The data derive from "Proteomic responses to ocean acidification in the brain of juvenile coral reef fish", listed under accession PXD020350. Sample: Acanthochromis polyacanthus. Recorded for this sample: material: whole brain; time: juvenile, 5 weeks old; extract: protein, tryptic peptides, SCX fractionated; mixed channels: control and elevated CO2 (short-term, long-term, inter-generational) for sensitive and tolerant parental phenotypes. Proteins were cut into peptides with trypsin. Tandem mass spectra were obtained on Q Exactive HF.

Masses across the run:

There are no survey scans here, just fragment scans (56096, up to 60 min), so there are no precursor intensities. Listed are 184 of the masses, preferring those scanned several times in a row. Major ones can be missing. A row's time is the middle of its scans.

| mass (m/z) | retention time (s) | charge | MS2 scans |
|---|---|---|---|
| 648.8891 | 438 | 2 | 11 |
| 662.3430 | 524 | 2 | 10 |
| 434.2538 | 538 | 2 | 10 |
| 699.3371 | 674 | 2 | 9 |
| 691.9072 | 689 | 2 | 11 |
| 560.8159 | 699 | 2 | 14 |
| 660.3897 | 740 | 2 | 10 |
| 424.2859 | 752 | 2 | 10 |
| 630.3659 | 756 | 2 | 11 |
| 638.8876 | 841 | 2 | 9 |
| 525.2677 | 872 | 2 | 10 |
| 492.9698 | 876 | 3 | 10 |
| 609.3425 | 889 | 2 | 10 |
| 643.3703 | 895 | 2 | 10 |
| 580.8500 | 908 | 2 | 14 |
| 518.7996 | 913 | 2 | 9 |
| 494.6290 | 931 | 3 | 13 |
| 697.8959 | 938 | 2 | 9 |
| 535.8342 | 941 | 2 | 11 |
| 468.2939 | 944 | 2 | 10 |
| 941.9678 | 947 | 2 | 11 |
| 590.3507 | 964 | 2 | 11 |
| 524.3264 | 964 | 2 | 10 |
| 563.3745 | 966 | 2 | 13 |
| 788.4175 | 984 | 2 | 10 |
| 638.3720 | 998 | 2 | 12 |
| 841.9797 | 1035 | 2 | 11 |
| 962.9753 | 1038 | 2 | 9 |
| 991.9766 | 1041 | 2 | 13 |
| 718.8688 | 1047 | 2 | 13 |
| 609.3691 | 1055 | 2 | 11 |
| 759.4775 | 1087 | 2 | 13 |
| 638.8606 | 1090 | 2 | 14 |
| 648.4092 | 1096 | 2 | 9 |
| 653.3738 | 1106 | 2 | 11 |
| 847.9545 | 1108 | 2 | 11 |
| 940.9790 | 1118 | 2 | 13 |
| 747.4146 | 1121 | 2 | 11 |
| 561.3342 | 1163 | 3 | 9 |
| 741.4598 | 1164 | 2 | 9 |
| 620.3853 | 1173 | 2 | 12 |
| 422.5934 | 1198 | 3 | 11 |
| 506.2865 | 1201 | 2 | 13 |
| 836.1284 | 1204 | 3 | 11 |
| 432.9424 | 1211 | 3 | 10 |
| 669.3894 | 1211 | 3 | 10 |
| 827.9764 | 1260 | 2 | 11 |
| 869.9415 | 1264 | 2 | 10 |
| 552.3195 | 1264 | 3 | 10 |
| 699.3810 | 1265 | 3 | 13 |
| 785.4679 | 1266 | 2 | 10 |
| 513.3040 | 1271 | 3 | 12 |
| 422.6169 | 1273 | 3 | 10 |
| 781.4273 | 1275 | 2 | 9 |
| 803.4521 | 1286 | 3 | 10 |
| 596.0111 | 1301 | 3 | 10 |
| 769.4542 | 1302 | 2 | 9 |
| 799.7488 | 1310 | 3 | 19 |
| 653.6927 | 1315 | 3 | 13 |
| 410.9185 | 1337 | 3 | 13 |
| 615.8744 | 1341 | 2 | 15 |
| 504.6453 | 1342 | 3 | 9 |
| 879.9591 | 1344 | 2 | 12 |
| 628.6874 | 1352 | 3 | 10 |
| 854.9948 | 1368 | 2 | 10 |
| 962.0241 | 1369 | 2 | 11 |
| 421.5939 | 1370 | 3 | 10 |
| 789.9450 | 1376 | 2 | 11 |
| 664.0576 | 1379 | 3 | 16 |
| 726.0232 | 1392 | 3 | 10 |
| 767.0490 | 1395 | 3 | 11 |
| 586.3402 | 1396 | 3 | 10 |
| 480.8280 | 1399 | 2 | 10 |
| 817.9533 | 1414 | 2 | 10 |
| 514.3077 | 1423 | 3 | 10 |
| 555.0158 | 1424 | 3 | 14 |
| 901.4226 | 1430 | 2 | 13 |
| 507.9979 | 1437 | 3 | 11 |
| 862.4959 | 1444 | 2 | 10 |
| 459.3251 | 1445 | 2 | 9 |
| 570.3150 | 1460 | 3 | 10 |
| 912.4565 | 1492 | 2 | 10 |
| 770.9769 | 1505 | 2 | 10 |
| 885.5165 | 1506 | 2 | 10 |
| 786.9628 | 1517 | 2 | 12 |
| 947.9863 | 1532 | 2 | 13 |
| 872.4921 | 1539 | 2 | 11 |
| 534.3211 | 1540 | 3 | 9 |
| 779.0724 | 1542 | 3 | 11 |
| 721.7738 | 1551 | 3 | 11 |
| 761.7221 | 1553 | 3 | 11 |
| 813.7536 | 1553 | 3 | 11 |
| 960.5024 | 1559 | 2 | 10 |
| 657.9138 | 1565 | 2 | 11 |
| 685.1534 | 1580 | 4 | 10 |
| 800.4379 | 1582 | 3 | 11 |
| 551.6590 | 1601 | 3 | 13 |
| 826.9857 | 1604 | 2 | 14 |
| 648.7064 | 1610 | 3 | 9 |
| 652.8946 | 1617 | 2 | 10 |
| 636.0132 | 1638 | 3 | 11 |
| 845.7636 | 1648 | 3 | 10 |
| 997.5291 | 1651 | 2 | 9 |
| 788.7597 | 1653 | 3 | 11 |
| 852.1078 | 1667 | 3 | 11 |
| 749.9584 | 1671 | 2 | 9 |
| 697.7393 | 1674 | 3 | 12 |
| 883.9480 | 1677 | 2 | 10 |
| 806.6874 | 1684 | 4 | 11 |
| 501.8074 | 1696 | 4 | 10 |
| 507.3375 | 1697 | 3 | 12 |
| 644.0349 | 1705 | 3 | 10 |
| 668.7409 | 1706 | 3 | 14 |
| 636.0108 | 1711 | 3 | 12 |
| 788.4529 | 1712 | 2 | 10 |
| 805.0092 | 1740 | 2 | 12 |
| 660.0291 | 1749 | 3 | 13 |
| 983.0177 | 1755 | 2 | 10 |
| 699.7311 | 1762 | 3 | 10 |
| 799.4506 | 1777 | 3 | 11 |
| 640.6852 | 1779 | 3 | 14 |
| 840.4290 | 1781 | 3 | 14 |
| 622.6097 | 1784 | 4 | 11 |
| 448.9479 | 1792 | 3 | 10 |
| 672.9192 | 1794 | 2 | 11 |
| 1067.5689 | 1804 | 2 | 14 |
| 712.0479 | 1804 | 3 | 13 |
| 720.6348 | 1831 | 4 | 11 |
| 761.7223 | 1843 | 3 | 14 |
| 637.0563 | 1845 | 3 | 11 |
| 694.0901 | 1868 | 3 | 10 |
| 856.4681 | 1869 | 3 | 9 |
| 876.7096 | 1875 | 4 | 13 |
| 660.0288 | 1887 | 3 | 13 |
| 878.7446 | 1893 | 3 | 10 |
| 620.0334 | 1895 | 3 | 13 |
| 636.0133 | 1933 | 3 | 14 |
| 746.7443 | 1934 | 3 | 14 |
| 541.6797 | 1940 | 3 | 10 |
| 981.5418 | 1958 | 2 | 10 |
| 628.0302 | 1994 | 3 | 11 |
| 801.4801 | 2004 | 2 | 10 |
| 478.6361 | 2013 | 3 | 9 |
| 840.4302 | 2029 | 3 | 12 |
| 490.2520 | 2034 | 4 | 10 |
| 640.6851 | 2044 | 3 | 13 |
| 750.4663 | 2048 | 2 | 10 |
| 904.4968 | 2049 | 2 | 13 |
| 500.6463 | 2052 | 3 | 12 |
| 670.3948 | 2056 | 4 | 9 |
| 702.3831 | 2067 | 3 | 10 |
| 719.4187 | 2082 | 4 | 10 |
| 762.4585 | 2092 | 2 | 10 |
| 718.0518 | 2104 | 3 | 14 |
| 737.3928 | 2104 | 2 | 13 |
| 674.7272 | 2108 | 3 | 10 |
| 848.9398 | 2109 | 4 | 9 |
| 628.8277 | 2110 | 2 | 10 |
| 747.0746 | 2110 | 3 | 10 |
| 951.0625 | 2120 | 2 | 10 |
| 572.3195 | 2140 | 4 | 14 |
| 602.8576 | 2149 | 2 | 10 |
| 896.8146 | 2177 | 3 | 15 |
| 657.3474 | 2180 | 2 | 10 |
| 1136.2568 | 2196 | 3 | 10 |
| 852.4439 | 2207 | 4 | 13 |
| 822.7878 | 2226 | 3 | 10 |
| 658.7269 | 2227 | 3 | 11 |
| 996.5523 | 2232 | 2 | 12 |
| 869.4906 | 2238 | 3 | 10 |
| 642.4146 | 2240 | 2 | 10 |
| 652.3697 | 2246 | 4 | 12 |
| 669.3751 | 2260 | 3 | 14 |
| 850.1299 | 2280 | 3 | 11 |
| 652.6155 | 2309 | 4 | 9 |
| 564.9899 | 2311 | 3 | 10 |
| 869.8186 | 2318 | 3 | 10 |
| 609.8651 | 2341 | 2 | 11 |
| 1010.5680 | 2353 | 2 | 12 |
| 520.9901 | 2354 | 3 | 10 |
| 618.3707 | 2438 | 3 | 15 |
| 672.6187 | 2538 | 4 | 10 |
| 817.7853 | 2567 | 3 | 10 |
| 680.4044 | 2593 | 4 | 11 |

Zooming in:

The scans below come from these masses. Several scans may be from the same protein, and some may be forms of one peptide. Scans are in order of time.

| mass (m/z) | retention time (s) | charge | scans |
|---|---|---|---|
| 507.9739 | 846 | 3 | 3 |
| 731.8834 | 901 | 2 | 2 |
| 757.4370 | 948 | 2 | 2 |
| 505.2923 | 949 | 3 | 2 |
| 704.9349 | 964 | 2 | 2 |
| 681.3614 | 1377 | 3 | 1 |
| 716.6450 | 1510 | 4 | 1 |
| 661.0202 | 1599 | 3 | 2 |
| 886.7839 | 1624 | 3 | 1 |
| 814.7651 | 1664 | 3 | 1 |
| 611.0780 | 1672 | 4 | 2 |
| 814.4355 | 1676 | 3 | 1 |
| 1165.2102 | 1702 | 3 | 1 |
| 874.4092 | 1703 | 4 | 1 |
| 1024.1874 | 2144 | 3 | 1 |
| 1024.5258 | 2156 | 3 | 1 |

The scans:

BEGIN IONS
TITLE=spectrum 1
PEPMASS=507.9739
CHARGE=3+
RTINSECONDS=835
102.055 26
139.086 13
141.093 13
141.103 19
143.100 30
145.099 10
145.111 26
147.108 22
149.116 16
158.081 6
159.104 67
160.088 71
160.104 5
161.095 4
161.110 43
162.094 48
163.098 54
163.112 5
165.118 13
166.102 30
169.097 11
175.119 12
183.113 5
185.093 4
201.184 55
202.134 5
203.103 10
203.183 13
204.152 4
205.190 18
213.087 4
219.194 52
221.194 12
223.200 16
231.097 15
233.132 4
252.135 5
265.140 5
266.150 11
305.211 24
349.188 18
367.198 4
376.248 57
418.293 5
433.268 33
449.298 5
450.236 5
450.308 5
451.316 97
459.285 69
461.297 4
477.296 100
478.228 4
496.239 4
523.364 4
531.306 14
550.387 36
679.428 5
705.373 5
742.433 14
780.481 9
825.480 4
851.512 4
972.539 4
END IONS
Explained peaks: 451.316 y(1) | 550.387 y(2) | 679.428 y(3) | 780.481 y(4) | 851.512 y(5) | 376.248 b(1) | 477.296 b(2) | 742.433 b(5) | 972.539 b(7) | 459.285 b(2)-H2O | 825.480 b(6)-H2O | 449.298 a(2) | 266.150 PPA internal | 367.198 TPPA internal | 496.239 PPATE internal | 102.055 immonium E | 305.211 whole tag
Top hit: (itraq8)-ATPPATEVK(itraq8), 0.99
From: Microtubule-associated protein 1Aa (A0A3Q1ES06)

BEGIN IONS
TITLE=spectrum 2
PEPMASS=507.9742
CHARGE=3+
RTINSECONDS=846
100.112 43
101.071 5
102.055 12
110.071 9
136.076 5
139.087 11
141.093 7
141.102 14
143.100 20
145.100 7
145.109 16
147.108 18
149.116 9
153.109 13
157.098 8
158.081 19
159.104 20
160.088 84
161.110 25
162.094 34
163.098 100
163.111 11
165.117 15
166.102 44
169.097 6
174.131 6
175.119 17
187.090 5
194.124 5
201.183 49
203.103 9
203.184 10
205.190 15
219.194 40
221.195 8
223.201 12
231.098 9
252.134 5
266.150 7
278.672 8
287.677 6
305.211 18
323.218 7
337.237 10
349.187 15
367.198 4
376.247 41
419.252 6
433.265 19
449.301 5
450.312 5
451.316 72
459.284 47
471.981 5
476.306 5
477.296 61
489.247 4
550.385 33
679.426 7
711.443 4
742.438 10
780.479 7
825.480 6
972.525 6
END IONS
The same precursor as scan 1 and at about the same time. Recurring here: that scan's b(1), b(2), b(5), b(7), y(1), y(2), y(3) and y(4).
Explained peaks: 451.316 y(1) | 550.385 y(2) | 679.426 y(3) | 780.479 y(4) | 376.247 b(1) | 477.296 b(2) | 742.438 b(5) | 972.525 b(7) | 459.284 b(2)-H2O | 825.480 b(6)-H2O | 449.301 a(2) | 266.150 PPA internal | 367.198 TPPA internal | 102.055 immonium E | 305.211 whole tag
Top hit: (itraq8)-ATPPATEVK(itraq8), 0.99
From: Microtubule-associated protein 1Aa (A0A3Q1ES06)

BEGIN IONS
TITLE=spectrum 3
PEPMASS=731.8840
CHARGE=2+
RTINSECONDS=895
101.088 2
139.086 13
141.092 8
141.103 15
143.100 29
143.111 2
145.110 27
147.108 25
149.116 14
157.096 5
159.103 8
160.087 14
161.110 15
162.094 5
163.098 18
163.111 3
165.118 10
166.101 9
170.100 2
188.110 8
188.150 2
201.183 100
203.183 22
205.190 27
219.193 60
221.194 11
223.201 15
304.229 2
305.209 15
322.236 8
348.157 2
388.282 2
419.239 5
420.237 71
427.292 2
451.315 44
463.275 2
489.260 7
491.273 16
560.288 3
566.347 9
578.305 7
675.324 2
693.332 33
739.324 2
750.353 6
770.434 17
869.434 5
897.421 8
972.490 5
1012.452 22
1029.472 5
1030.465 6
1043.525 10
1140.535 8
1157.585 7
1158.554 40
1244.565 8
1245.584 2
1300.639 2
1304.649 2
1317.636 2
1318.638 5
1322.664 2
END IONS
Explained peaks: 451.315 y(1) | 566.347 y(2) | 770.434 y(4) | 972.490 y(6) | 1043.525 y(7) | 420.237 b(1) | 491.273 b(2) | 578.305 b(3) | 693.332 b(4) | 750.353 b(5) | 897.421 b(6) | 1012.452 b(7) | 675.324 b(4)-H2O | 463.275 a(2) | 305.209 whole tag
Top hit: (itraq8)-DASDGFDK(itraq8), 0.99
From: Microtubule-associated protein 1Aa (A0A3Q1ES06)

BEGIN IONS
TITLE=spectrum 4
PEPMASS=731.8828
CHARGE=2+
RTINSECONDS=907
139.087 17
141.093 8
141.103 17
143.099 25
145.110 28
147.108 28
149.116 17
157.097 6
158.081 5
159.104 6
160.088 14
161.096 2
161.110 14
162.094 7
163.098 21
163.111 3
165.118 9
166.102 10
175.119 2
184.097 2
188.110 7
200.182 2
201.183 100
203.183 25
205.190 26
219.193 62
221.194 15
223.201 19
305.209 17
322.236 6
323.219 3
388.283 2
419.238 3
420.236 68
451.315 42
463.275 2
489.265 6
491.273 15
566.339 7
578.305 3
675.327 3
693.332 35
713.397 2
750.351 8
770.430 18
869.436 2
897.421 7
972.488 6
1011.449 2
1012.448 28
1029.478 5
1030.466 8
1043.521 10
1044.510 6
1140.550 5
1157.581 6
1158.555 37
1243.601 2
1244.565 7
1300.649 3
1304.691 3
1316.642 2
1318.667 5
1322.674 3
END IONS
The same precursor as scan 3 and at about the same time. Shared peaks include that scan's b(5), b(6), b(7), y(1), y(2), y(4), y(6) and y(7).
Explained peaks: 451.315 y(1) | 566.339 y(2) | 770.430 y(4) | 972.488 y(6) | 1043.521 y(7) | 420.236 b(1) | 491.273 b(2) | 578.305 b(3) | 693.332 b(4) | 750.351 b(5) | 897.421 b(6) | 1012.448 b(7) | 675.327 b(4)-H2O | 463.275 a(2) | 305.209 whole tag
Top hit: (itraq8)-DASDGFDK(itraq8), 0.99
From: Microtubule-associated protein 1Aa (A0A3Q1ES06)

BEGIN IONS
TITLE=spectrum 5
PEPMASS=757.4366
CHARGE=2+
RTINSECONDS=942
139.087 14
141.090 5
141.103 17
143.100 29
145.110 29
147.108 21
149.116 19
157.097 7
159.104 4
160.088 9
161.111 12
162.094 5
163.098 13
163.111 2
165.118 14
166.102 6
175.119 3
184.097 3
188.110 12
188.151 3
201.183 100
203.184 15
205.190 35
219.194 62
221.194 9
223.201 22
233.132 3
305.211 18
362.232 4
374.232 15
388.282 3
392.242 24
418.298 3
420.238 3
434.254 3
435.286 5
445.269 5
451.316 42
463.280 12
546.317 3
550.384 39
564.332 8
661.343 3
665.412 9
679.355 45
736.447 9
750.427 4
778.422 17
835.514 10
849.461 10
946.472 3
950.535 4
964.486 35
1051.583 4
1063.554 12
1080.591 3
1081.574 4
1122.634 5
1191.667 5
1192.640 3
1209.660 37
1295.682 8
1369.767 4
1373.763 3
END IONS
Explained peaks: 451.316 y(1) | 550.384 y(2) | 665.412 y(3) | 736.447 y(4) | 835.514 y(5) | 950.535 y(6) | 1051.583 y(7) | 1122.634 y(8) | 392.242 b(1) | 463.280 b(2) | 564.332 b(3) | 679.355 b(4) | 778.422 b(5) | 849.461 b(6) | 964.486 b(7) | 1063.554 b(8) | 445.269 b(2)-H2O | 546.317 b(3)-H2O | 661.343 b(4)-H2O | 946.472 b(7)-H2O | 435.286 a(2) | 750.427 a(5) | 305.211 whole tag
Top hit: (itraq8)-SATDVADVK(itraq8), 0.99
From: Microtubule-associated protein 1Aa (A0A3Q1ES06)

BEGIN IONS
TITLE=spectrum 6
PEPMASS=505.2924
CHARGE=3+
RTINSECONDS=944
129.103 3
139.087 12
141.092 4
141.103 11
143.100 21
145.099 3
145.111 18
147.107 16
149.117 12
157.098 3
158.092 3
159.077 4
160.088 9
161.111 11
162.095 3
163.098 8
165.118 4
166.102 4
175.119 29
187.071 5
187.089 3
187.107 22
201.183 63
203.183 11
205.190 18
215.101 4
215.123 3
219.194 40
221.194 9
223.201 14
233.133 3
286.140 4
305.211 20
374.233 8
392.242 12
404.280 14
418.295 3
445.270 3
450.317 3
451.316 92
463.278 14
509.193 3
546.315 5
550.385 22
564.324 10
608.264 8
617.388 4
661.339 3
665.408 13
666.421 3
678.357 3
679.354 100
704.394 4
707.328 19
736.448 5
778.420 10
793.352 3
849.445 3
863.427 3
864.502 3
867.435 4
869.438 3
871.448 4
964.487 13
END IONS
The same neutral mass as scan 5, at another charge and at about the same time. Recurring here: scan 5's b(4), b(5), b(6), b(7), y(1), y(2), y(3) and y(4).
Explained peaks: 451.316 y(1) | 550.385 y(2) | 665.408 y(3) | 736.448 y(4) | 392.242 b(1) | 463.278 b(2) | 564.324 b(3) | 679.354 b(4) | 778.420 b(5) | 849.445 b(6) | 964.487 b(7) | 445.270 b(2)-H2O | 546.315 b(3)-H2O | 661.339 b(4)-H2O | 286.140 DVA internal | 305.211 whole tag
Top hit: (itraq8)-SATDVADVK(itraq8), 0.99
From: Microtubule-associated protein 1Aa (A0A3Q1ES06)

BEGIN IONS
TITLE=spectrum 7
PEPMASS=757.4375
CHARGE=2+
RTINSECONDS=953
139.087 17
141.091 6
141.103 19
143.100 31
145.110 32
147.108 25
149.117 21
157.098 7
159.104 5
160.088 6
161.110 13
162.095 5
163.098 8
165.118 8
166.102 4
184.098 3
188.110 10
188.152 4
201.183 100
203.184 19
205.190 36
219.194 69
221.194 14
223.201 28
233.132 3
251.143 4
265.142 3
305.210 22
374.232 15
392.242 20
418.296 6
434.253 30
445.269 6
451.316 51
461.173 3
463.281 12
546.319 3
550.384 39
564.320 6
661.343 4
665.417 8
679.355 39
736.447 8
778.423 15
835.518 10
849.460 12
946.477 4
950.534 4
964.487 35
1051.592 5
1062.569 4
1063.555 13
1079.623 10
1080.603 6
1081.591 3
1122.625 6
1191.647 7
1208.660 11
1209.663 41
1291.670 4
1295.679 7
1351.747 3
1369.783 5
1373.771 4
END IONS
Same precursor as scan 5 and at about the same time. Recurring here: scan 5's b(8), y(1), y(2), y(3), y(4), y(5), y(7) and y(8).
Explained peaks: 451.316 y(1) | 550.384 y(2) | 665.417 y(3) | 736.447 y(4) | 835.518 y(5) | 1051.592 y(7) | 1122.625 y(8) | 392.242 b(1) | 463.281 b(2) | 679.355 b(4) | 778.423 b(5) | 849.460 b(6) | 964.487 b(7) | 1063.555 b(8) | 445.269 b(2)-H2O | 546.319 b(3)-H2O | 661.343 b(4)-H2O | 946.477 b(7)-H2O | 305.210 whole tag
Top hit: (itraq8)-SATDVADVK(itraq8), 0.99
From: Microtubule-associated protein 1Aa (A0A3Q1ES06)

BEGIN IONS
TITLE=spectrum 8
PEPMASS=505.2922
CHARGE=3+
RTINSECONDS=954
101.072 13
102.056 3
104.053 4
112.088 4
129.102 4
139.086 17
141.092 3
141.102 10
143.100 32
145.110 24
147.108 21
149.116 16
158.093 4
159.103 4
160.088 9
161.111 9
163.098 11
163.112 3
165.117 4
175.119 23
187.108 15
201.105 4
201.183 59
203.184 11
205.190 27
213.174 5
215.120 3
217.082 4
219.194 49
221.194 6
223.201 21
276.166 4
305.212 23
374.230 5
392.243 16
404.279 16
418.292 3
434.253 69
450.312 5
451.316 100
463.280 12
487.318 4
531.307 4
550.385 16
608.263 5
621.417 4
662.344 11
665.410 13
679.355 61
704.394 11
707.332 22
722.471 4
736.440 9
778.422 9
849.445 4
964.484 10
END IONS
Same precursor as scan 6 and at about the same time. Shared peaks include scan 6's b(2), b(4), b(5), b(7), y(1), y(2), y(3) and y(4).
Explained peaks: 451.316 y(1) | 550.385 y(2) | 665.410 y(3) | 736.440 y(4) | 392.243 b(1) | 463.280 b(2) | 679.355 b(4) | 778.422 b(5) | 964.484 b(7) | 305.212 whole tag
Top hit: (itraq8)-SATDVADVK(itraq8), 0.99
From: Microtubule-associated protein 1Aa (A0A3Q1ES06)

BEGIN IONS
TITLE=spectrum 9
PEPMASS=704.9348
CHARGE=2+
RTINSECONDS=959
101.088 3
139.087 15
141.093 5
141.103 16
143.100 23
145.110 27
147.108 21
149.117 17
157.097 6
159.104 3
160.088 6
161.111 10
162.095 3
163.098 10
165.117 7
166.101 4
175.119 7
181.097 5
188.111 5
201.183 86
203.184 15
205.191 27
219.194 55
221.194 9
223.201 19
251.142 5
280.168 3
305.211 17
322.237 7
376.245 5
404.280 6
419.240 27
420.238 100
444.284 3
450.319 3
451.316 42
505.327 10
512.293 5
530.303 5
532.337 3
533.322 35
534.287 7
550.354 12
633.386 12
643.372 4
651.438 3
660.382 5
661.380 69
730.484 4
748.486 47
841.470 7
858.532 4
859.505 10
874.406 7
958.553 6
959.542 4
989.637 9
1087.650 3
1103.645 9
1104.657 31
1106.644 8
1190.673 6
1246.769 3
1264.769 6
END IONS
Explained peaks: 451.316 y(1) | 651.438 y(3) | 748.486 y(4) | 989.637 y(6) | 420.238 b(1) | 533.322 b(2) | 661.380 b(3) | 958.553 b(6) | 730.484 y(4)-H2O | 858.532 y(5)-H2O | 859.505 y(5)-NH3 | 643.372 b(3)-H2O | 841.470 b(5)-H2O | 505.327 a(2) | 633.386 a(3) | 305.211 whole tag
Top hit: (itraq8)-DLQPTVK(itraq8), 0.99
From: Microtubule-associated protein 1Aa (A0A3Q1ES06)

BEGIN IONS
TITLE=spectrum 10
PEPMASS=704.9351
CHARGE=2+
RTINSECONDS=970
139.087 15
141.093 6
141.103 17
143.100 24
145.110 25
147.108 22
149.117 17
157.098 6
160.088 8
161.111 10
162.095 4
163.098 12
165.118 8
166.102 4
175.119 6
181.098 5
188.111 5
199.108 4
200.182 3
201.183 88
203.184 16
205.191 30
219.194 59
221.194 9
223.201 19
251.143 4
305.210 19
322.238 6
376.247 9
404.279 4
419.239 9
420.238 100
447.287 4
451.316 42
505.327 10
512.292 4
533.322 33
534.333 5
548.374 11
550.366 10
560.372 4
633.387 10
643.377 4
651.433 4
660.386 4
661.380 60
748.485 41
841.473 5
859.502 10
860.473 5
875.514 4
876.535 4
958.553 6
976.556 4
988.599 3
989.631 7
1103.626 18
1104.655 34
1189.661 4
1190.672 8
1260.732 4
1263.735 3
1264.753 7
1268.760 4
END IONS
Same precursor as scan 9 and at about the same time. The peaks in common include scan 9's b(1), b(2), b(3), b(6), y(1), y(3), y(4) and y(6).
Explained peaks: 451.316 y(1) | 651.433 y(3) | 748.485 y(4) | 876.535 y(5) | 989.631 y(6) | 420.238 b(1) | 533.322 b(2) | 661.380 b(3) | 958.553 b(6) | 841.473 b(5)-H2O | 505.327 a(2) | 633.387 a(3) | 305.210 whole tag
Top hit: (itraq8)-DLQPTVK(itraq8), 0.99
From: Microtubule-associated protein 1Aa (A0A3Q1ES06)

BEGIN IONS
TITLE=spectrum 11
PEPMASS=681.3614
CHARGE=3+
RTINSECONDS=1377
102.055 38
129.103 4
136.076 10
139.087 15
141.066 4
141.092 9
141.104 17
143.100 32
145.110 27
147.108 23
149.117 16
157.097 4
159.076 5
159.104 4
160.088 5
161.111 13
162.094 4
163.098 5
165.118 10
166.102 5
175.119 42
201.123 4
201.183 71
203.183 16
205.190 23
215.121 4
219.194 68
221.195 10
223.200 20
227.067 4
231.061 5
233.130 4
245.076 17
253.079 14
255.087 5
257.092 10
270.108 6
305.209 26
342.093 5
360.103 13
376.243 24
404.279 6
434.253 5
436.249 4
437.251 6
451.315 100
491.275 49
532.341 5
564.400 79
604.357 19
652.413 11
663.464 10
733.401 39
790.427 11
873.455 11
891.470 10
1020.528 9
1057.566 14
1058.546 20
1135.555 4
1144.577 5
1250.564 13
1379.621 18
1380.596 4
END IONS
Explained peaks: 451.315 y(1) | 564.400 y(2) | 663.464 y(3) | 376.243 b(1) | 491.275 b(2) | 604.357 b(3) | 733.401 b(4) | 790.427 b(5) | 891.470 b(6) | 1020.528 b(7) | 1135.555 b(8) | 1250.564 b(9) | 1379.621 b(10) | 873.455 b(6)-H2O | 342.093 EDD-H2O internal | 360.103 EDD internal | 102.055 immonium E | 305.209 whole tag
Top hit: (itraq8)-ADLEGTEDDEVLK(itraq8), 0.99
From: Microtubule-associated protein 1Aa (A0A3Q1ES06)

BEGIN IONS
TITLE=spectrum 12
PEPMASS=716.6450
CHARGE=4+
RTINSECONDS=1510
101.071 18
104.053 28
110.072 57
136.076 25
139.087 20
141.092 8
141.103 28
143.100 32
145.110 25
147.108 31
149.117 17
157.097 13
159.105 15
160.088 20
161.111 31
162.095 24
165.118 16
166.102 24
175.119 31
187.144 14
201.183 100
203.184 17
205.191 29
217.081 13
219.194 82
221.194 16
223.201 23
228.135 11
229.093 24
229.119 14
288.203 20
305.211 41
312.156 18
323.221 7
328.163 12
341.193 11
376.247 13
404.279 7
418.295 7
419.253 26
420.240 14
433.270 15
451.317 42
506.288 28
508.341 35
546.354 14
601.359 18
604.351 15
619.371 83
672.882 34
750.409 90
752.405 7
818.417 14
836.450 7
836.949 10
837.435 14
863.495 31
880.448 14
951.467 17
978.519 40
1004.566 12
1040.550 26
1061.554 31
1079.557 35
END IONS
Explained peaks: 451.317 y(1) | 508.341 y(2) | 1004.566 y(7) | 672.882 y(10)++ | 836.450 y(13)++ | 419.253 b(1) | 506.288 b(2) | 619.371 b(3) | 750.409 b(4) | 863.495 b(5) | 978.519 b(6) | 1079.557 b(7) | 601.359 b(3)-H2O | 1061.554 b(7)-H2O | 328.163 NNV internal | 341.193 PSR internal | 101.071 immonium Q | 104.053 immonium M | 305.211 whole tag | 836.949 y(13)++ M+1
Top hit: (itraq8)-NSLMLDTINNVPSRPEAAQGK(itraq8), 0.99
From: Microtubule-associated protein 1Aa (A0A3Q1ES06)

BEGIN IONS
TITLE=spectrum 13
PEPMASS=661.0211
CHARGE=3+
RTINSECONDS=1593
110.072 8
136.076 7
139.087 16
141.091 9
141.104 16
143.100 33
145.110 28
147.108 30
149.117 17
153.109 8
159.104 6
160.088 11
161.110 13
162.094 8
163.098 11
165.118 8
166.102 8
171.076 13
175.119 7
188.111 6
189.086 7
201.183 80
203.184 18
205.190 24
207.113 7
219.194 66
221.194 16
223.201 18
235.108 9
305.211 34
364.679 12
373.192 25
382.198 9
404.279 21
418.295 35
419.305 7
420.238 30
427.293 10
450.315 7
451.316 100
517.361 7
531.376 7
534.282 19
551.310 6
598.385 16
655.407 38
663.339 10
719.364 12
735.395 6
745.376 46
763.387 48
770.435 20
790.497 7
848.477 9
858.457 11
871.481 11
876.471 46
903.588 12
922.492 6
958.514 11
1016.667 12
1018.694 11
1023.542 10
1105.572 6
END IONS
Explained peaks: 451.316 y(1) | 598.385 y(2) | 655.407 y(3) | 770.435 y(4) | 871.481 y(5) | 958.514 y(6) | 1105.572 y(7) | 420.238 b(1) | 534.282 b(2) | 763.387 b(4) | 876.471 b(5) | 1023.542 b(6) | 745.376 b(4)-H2O | 858.457 b(5)-H2O | 735.395 a(4) | 848.477 a(5) | 305.211 whole tag
Top hit: (itraq8)-DNQTLFSTDGFK(itraq8), 0.99
From: Microtubule-associated protein 1Aa (A0A3Q1ES06)

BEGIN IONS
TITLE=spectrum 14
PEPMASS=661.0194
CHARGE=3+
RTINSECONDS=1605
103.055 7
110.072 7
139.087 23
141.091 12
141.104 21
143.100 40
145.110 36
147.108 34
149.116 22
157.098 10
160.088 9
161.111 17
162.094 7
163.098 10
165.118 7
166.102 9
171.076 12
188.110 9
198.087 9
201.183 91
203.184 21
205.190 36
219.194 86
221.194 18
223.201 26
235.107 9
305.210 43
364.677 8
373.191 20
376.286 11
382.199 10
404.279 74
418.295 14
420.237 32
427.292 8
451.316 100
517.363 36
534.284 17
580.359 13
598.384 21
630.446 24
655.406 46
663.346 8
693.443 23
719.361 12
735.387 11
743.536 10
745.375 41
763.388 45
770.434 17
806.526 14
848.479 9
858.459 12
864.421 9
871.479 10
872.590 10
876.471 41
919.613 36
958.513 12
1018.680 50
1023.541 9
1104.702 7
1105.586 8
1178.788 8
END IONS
Same precursor as scan 13 and at about the same time. Recurring here: that scan's b(6), y(1), y(2), y(3), y(4), y(5), y(6) and y(7).
Explained peaks: 451.316 y(1) | 598.384 y(2) | 655.406 y(3) | 770.434 y(4) | 871.479 y(5) | 958.513 y(6) | 1105.586 y(7) | 420.237 b(1) | 534.284 b(2) | 763.388 b(4) | 876.471 b(5) | 1023.541 b(6) | 745.375 b(4)-H2O | 858.459 b(5)-H2O | 848.479 a(5) | 305.210 whole tag
Top hit: (itraq8)-DNQTLFSTDGFK(itraq8), 0.99
From: Microtubule-associated protein 1Aa (A0A3Q1ES06)

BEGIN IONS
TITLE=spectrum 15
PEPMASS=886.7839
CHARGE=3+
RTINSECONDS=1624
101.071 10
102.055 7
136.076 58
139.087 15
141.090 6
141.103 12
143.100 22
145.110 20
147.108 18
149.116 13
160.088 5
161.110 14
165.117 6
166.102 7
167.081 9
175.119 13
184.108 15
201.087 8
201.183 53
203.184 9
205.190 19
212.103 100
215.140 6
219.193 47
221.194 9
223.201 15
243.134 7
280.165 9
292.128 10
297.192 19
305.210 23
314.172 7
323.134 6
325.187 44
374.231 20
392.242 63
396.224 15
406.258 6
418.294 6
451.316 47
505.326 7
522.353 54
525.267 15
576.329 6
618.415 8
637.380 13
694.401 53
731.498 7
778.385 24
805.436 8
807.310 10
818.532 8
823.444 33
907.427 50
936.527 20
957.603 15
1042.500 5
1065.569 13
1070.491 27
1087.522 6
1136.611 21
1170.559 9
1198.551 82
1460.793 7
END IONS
Explained peaks: 451.316 y(1) | 522.353 y(2) | 637.380 y(3) | 694.401 y(4) | 823.444 y(5) | 936.527 y(6) | 1065.569 y(7) | 1136.611 y(8) | 1460.793 y(11) | 392.242 b(1) | 576.329 b(3) | 778.385 b(5) | 907.427 b(6) | 1070.491 b(7) | 1198.551 b(8) | 505.326 y(2)-NH3 | 805.436 y(5)-H2O | 1042.500 a(7) | 1170.559 a(8) | 184.108 PN-CO internal | 201.087 AE internal | 212.103 PN internal | 215.140 EL-CO internal | 243.134 EL internal | 292.128 YQ internal | 314.172 IAE internal | 325.187 PNI internal | 396.224 PNIA internal | 525.267 PNIAE internal | 101.071 immonium Q | 102.055 immonium E | 136.076 immonium Y | 305.210 whole tag
Top hit: (itraq8)-SPSSDEYQPNIAELEGDAK(itraq8), 0.99
From: Microtubule-associated protein 1Aa (A0A3Q1ES06)

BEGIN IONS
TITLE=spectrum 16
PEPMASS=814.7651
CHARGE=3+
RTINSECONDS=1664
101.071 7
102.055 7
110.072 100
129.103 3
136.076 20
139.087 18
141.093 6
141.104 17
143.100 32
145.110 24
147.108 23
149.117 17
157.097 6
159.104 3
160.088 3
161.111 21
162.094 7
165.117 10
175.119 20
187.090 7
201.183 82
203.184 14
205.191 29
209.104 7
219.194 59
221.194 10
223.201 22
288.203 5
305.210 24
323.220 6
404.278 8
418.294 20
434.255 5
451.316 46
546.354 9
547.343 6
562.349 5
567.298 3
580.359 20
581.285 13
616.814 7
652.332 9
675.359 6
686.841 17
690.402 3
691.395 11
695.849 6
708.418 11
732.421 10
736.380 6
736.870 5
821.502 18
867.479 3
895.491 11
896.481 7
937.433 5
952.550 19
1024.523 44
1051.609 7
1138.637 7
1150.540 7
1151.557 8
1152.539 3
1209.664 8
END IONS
Explained peaks: 451.316 y(1) | 580.359 y(2) | 708.418 y(3) | 821.502 y(4) | 952.550 y(5) | 1051.609 y(6) | 1138.637 y(7) | 1209.664 y(8) | 418.294 b(1) | 546.354 b(2) | 732.421 b(4) | 895.491 b(5) | 1024.523 b(6) | 581.285 b(7)++ | 616.814 b(8)++ | 652.332 b(9)++ | 695.849 b(10)++ | 562.349 y(2)-H2O | 690.402 y(3)-H2O | 691.395 y(3)-NH3 | 686.841 b(10)-H2O++ | 736.380 b(11)-H2O++ | 736.870 b(11)-NH3++ | 209.104 HA internal | 101.071 immonium Q | 102.055 immonium E | 110.072 immonium H | 136.076 immonium Y | 305.210 whole tag
Top hit: (itraq8)-LQEGYEHAASVMLQEK(itraq8) as its M+1 isotope, 0.99
From: Microtubule-associated protein 1Aa (A0A3Q1ES06)

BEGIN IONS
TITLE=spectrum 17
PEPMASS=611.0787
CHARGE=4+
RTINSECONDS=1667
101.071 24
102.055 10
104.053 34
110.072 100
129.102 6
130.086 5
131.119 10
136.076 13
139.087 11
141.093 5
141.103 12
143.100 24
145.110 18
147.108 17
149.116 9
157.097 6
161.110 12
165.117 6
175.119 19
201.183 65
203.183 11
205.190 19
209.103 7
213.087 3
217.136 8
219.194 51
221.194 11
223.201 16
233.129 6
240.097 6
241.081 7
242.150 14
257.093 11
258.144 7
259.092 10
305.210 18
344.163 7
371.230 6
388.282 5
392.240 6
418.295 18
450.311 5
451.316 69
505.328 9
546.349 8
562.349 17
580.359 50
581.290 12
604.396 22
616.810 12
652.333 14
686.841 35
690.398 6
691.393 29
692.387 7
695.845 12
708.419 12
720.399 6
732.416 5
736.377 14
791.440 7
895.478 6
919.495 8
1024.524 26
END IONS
Explained peaks: 451.316 y(1) | 580.359 y(2) | 708.419 y(3) | 418.295 b(1) | 546.349 b(2) | 732.416 b(4) | 895.478 b(5) | 1024.524 b(6) | 581.290 b(7)++ | 616.810 b(8)++ | 652.333 b(9)++ | 695.845 b(10)++ | 562.349 y(2)-H2O | 691.393 y(3)-NH3 | 686.841 b(10)-H2O++ | 736.377 b(11)-H2O++ | 209.103 HA internal | 242.150 LQ internal | 258.144 ASV internal | 101.071 immonium Q | 102.055 immonium E | 104.053 immonium M | 110.072 immonium H | 136.076 immonium Y | 305.210 whole tag
Top hit: (itraq8)-LQEGYEHAASVMLQEK(itraq8), 0.99
From: Microtubule-associated protein 1Aa (A0A3Q1ES06)

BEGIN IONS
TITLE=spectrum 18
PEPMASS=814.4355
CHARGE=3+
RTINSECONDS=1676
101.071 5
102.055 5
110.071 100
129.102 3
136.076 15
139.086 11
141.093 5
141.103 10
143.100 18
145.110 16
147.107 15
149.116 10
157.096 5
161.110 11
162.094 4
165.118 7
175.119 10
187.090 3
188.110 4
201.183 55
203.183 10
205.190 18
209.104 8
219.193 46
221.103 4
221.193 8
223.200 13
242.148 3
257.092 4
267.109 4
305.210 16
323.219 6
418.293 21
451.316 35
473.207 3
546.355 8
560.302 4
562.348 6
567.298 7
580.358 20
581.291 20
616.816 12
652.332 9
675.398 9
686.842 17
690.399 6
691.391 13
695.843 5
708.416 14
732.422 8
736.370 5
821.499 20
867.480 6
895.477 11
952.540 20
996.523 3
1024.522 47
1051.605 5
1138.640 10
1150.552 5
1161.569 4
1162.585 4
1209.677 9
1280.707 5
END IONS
The same neutral mass as scan 17, at another charge and at about the same time. Recurring here: that scan's b(6), b(7)++, b(8)++, b(9)++, b(10)++, y(1), y(2) and y(3).
Explained peaks: 451.316 y(1) | 580.358 y(2) | 708.416 y(3) | 821.499 y(4) | 952.540 y(5) | 1051.605 y(6) | 1138.640 y(7) | 1209.677 y(8) | 1280.707 y(9) | 418.293 b(1) | 546.355 b(2) | 675.398 b(3) | 732.422 b(4) | 895.477 b(5) | 1024.522 b(6) | 1161.569 b(7) | 581.291 b(7)++ | 616.816 b(8)++ | 652.332 b(9)++ | 695.843 b(10)++ | 562.348 y(2)-H2O | 690.399 y(3)-H2O | 691.391 y(3)-NH3 | 686.842 b(10)-H2O++ | 736.370 b(11)-H2O++ | 867.480 a(5) | 996.523 a(6) | 209.104 HA internal | 242.148 LQ internal | 267.109 EH internal | 101.071 immonium Q | 102.055 immonium E | 110.071 immonium H | 136.076 immonium Y | 305.210 whole tag
Top hit: (itraq8)-LQEGYEHAASVMLQEK(itraq8), 0.99
From: Microtubule-associated protein 1Aa (A0A3Q1ES06)

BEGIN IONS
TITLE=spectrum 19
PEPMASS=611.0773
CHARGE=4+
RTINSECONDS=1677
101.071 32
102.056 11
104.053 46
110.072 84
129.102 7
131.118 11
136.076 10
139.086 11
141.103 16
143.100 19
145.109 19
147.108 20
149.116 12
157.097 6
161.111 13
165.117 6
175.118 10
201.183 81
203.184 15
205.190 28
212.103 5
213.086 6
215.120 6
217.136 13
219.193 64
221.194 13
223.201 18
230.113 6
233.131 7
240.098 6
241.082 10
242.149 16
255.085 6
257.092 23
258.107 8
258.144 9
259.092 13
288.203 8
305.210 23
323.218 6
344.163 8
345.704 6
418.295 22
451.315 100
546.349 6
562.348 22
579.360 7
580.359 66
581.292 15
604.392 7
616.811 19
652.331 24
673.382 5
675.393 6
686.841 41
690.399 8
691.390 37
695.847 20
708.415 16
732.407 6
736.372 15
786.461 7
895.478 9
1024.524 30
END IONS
Same neutral mass as scan 18, at another charge and at about the same time. The peaks in common include scan 18's b(6), b(7)++, b(8)++, b(9)++, b(10)++, y(1), y(2) and y(3).
Explained peaks: 451.315 y(1) | 580.359 y(2) | 708.415 y(3) | 418.295 b(1) | 546.349 b(2) | 675.393 b(3) | 895.478 b(5) | 1024.524 b(6) | 581.292 b(7)++ | 616.811 b(8)++ | 652.331 b(9)++ | 695.847 b(10)++ | 562.348 y(2)-H2O | 690.399 y(3)-H2O | 691.390 y(3)-NH3 | 345.704 y(3)-H2O++ | 686.841 b(10)-H2O++ | 736.372 b(11)-H2O++ | 212.103 AAS-H2O internal | 230.113 AAS internal | 240.098 QE-H2O internal | 242.149 LQ internal | 258.107 QE internal | 258.144 ASV internal | 101.071 immonium Q | 102.056 immonium E | 104.053 immonium M | 110.072 immonium H | 136.076 immonium Y | 305.210 whole tag
Top hit: (itraq8)-LQEGYEHAASVMLQEK(itraq8), 0.99
From: Microtubule-associated protein 1Aa (A0A3Q1ES06)

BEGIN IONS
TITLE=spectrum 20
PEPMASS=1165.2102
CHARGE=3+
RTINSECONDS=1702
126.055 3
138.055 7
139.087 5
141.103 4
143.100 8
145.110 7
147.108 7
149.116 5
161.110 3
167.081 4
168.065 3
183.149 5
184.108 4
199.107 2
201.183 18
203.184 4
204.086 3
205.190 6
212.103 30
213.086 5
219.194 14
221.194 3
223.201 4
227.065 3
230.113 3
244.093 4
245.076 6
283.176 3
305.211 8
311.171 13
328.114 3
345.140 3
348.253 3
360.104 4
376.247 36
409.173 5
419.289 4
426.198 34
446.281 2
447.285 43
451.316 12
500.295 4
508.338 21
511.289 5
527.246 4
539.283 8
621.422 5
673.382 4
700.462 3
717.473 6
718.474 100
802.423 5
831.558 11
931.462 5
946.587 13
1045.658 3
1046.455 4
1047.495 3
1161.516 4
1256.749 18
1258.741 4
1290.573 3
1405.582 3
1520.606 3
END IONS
Explained peaks: 451.316 y(1) | 508.338 y(2) | 621.422 y(3) | 718.474 y(4) | 831.558 y(5) | 946.587 y(6) | 1045.658 y(7) | 1256.749 y(9) | 376.247 b(1) | 447.285 b(2) | 673.382 b(4) | 802.423 b(5) | 931.462 b(6) | 1161.516 b(8) | 1290.573 b(9) | 1405.582 b(10) | 1520.606 b(11) | 700.462 y(4)-H2O | 348.253 a(1) | 419.289 a(2) | 184.108 PN-CO internal | 199.107 TP internal | 212.103 PN internal | 227.065 ED-H2O internal | 230.113 QT internal | 244.093 DQ internal | 245.076 ED internal | 311.171 PNV internal | 345.140 DQT internal | 360.104 EDD internal | 426.198 PNVD internal | 539.283 PNVDI internal | 305.211 whole tag
Top hit: (itraq8)-AAPEEEDDEDDEDEDQTPNVDIPLGK(itraq8), 0.99
From: Microtubule-associated protein 1Aa (A0A3Q1ES06)

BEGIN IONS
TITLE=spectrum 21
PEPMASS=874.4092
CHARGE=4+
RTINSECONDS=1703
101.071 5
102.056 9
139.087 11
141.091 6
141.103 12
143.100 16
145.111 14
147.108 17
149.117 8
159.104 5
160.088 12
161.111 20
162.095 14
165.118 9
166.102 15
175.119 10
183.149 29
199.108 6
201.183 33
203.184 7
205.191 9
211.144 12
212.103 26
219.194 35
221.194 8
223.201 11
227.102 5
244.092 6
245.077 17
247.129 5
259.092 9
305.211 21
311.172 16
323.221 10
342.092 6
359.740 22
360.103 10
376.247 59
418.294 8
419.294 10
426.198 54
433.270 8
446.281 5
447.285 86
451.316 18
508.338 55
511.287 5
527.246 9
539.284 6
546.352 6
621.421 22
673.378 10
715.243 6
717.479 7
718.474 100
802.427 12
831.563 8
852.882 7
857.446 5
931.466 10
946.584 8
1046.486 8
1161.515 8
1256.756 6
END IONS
Explained peaks: 451.316 y(1) | 508.338 y(2) | 621.421 y(3) | 718.474 y(4) | 359.740 y(4)++ | 831.563 y(5) | 946.584 y(6) | 1256.756 y(9) | 376.247 b(1) | 447.285 b(2) | 673.378 b(4) | 802.427 b(5) | 931.466 b(6) | 1046.486 b(7) | 1161.515 b(8) | 419.294 a(2) | 183.149 IP-CO internal | 199.108 TP internal | 211.144 IP internal | 212.103 PN internal | 227.102 PE internal | 244.092 DQ internal | 245.077 ED internal | 259.092 EE internal | 311.172 PNV internal | 342.092 EDD-H2O internal | 360.103 EDD internal | 426.198 PNVD internal | 539.284 PNVDI internal | 715.243 PEEEDD internal | 101.071 immonium Q | 102.056 immonium E | 305.211 whole tag
Top hit: (itraq8)-AAPEEEDDEDDEDEDQTPNVDIPLGK(itraq8) as its M+1 isotope, 0.95
From: Microtubule-associated protein 1Aa (A0A3Q1ES06)

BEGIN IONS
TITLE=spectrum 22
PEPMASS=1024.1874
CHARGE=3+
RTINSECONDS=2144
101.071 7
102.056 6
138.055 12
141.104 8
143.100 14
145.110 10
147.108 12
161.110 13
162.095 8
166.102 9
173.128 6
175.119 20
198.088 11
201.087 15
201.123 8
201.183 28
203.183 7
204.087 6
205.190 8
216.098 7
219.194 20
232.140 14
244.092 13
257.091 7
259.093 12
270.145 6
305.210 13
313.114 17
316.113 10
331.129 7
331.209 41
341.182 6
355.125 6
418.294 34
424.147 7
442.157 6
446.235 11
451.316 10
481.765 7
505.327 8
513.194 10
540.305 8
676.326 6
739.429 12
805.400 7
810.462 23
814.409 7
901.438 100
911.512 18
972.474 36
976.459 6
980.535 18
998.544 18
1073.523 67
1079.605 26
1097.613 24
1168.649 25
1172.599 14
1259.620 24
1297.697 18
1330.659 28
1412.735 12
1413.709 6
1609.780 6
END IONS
Explained peaks: 175.119 y(1) | 232.140 y(2) | 331.209 y(3) | 446.235 y(4) | 676.326 y(6) | 901.438 y(8) | 972.474 y(9) | 1073.523 y(10) | 1172.599 y(11) | 1259.620 y(12) | 1330.659 y(13) | 418.294 b(1) | 505.327 b(2) | 739.429 b(4) | 810.462 b(5) | 911.512 b(6) | 998.544 b(7) | 1097.613 b(8) | 1168.649 b(9) | 1297.697 b(10) | 980.535 b(7)-H2O | 1079.605 b(8)-H2O | 173.128 SI-CO internal | 198.088 QS-H2O internal | 201.087 AE internal | 201.123 SI internal | 216.098 QS internal | 244.092 DQ internal | 270.145 TAP internal | 316.113 AED internal | 101.071 immonium Q | 102.056 immonium E | 305.210 whole tag
Top hit: (itraq8)-LSSFATSVAEDQSIASVTAPQTEDVGR, 0.99
From: Microtubule-associated protein 1Aa (A0A3Q1ES06)

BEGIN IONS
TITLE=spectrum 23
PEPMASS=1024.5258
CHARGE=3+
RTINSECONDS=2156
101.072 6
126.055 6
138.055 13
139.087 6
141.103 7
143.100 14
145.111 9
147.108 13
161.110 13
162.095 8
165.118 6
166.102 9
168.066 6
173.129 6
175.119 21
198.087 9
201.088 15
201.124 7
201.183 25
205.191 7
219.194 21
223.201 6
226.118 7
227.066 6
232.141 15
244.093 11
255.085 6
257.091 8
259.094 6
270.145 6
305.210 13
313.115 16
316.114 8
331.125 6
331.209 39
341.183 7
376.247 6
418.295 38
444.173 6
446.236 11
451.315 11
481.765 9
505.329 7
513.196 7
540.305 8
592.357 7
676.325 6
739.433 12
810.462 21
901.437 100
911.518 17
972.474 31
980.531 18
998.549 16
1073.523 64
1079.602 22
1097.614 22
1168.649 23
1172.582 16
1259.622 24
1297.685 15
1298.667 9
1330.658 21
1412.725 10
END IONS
Explained peaks: 175.119 y(1) | 232.141 y(2) | 331.209 y(3) | 446.236 y(4) | 676.325 y(6) | 901.437 y(8) | 972.474 y(9) | 1073.523 y(10) | 1172.582 y(11) | 1259.622 y(12) | 1330.658 y(13) | 418.295 b(1) | 505.329 b(2) | 592.357 b(3) | 739.433 b(4) | 810.462 b(5) | 911.518 b(6) | 998.549 b(7) | 1097.614 b(8) | 1168.649 b(9) | 1297.685 b(10) | 1412.725 b(11) | 980.531 b(7)-H2O | 1079.602 b(8)-H2O | 173.129 SI-CO internal | 201.088 AE internal | 201.124 SI internal | 226.118 PQ internal | 244.093 DQ internal | 270.145 TAP internal | 313.115 DQS-H2O internal | 316.114 AED internal | 331.125 DQS internal | 444.173 AEDQ internal | 101.072 immonium Q | 305.210 whole tag
Top hit: (itraq8)-LSSFATSVAEDQSIASVTAPQTEDVGR as its M+1 isotope, 0.98
From: Microtubule-associated protein 1Aa (A0A3Q1ES06)

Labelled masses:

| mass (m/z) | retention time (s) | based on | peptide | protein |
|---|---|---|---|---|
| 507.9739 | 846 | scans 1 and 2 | (itraq8)-ATPPATEVK(itraq8) | Microtubule-associated protein 1Aa (A0A3Q1ES06) |
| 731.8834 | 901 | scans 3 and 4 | (itraq8)-DASDGFDK(itraq8) | Microtubule-associated protein 1Aa (A0A3Q1ES06) |
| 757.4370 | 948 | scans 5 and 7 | (itraq8)-SATDVADVK(itraq8) | Microtubule-associated protein 1Aa (A0A3Q1ES06) |
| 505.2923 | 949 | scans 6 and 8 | (itraq8)-SATDVADVK(itraq8) | Microtubule-associated protein 1Aa (A0A3Q1ES06) |
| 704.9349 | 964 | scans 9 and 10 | (itraq8)-DLQPTVK(itraq8) | Microtubule-associated protein 1Aa (A0A3Q1ES06) |
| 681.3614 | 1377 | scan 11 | (itraq8)-ADLEGTEDDEVLK(itraq8) | Microtubule-associated protein 1Aa (A0A3Q1ES06) |
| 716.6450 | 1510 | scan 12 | (itraq8)-NSLMLDTINNVPSRPEAAQGK(itraq8) | Microtubule-associated protein 1Aa (A0A3Q1ES06) |
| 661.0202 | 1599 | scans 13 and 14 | (itraq8)-DNQTLFSTDGFK(itraq8) | Microtubule-associated protein 1Aa (A0A3Q1ES06) |
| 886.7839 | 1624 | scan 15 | (itraq8)-SPSSDEYQPNIAELEGDAK(itraq8) | Microtubule-associated protein 1Aa (A0A3Q1ES06) |
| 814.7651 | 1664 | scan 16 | (itraq8)-LQEGYEHAASVMLQEK(itraq8) as its M+1 isotope | Microtubule-associated protein 1Aa (A0A3Q1ES06) |
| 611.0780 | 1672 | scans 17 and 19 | (itraq8)-LQEGYEHAASVMLQEK(itraq8) | Microtubule-associated protein 1Aa (A0A3Q1ES06) |
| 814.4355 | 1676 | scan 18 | (itraq8)-LQEGYEHAASVMLQEK(itraq8) | Microtubule-associated protein 1Aa (A0A3Q1ES06) |
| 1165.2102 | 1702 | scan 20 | (itraq8)-AAPEEEDDEDDEDEDQTPNVDIPLGK(itraq8) | Microtubule-associated protein 1Aa (A0A3Q1ES06) |
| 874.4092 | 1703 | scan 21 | (itraq8)-AAPEEEDDEDDEDEDQTPNVDIPLGK(itraq8) as its M+1 isotope | Microtubule-associated protein 1Aa (A0A3Q1ES06) |
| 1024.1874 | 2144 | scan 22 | (itraq8)-LSSFATSVAEDQSIASVTAPQTEDVGR | Microtubule-associated protein 1Aa (A0A3Q1ES06) |
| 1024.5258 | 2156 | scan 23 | (itraq8)-LSSFATSVAEDQSIASVTAPQTEDVGR as its M+1 isotope | Microtubule-associated protein 1Aa (A0A3Q1ES06) |

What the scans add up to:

- Scans 1, 2, 3, 4, 5, 6, 7, 8, 9, 10, 11, 12, 13, 14, 15, 16, 17, 18, 19, 20, 21, 22 and 23: 11 peptides of Microtubule-associated protein 1Aa (A0A3Q1ES06). These scans cover residues 796-804, 834-841, 876-888, 991-999, 1040-1087, 1110-1128, 1131-1172, 1193-1204 and 1323-1329 of its 2601 residues.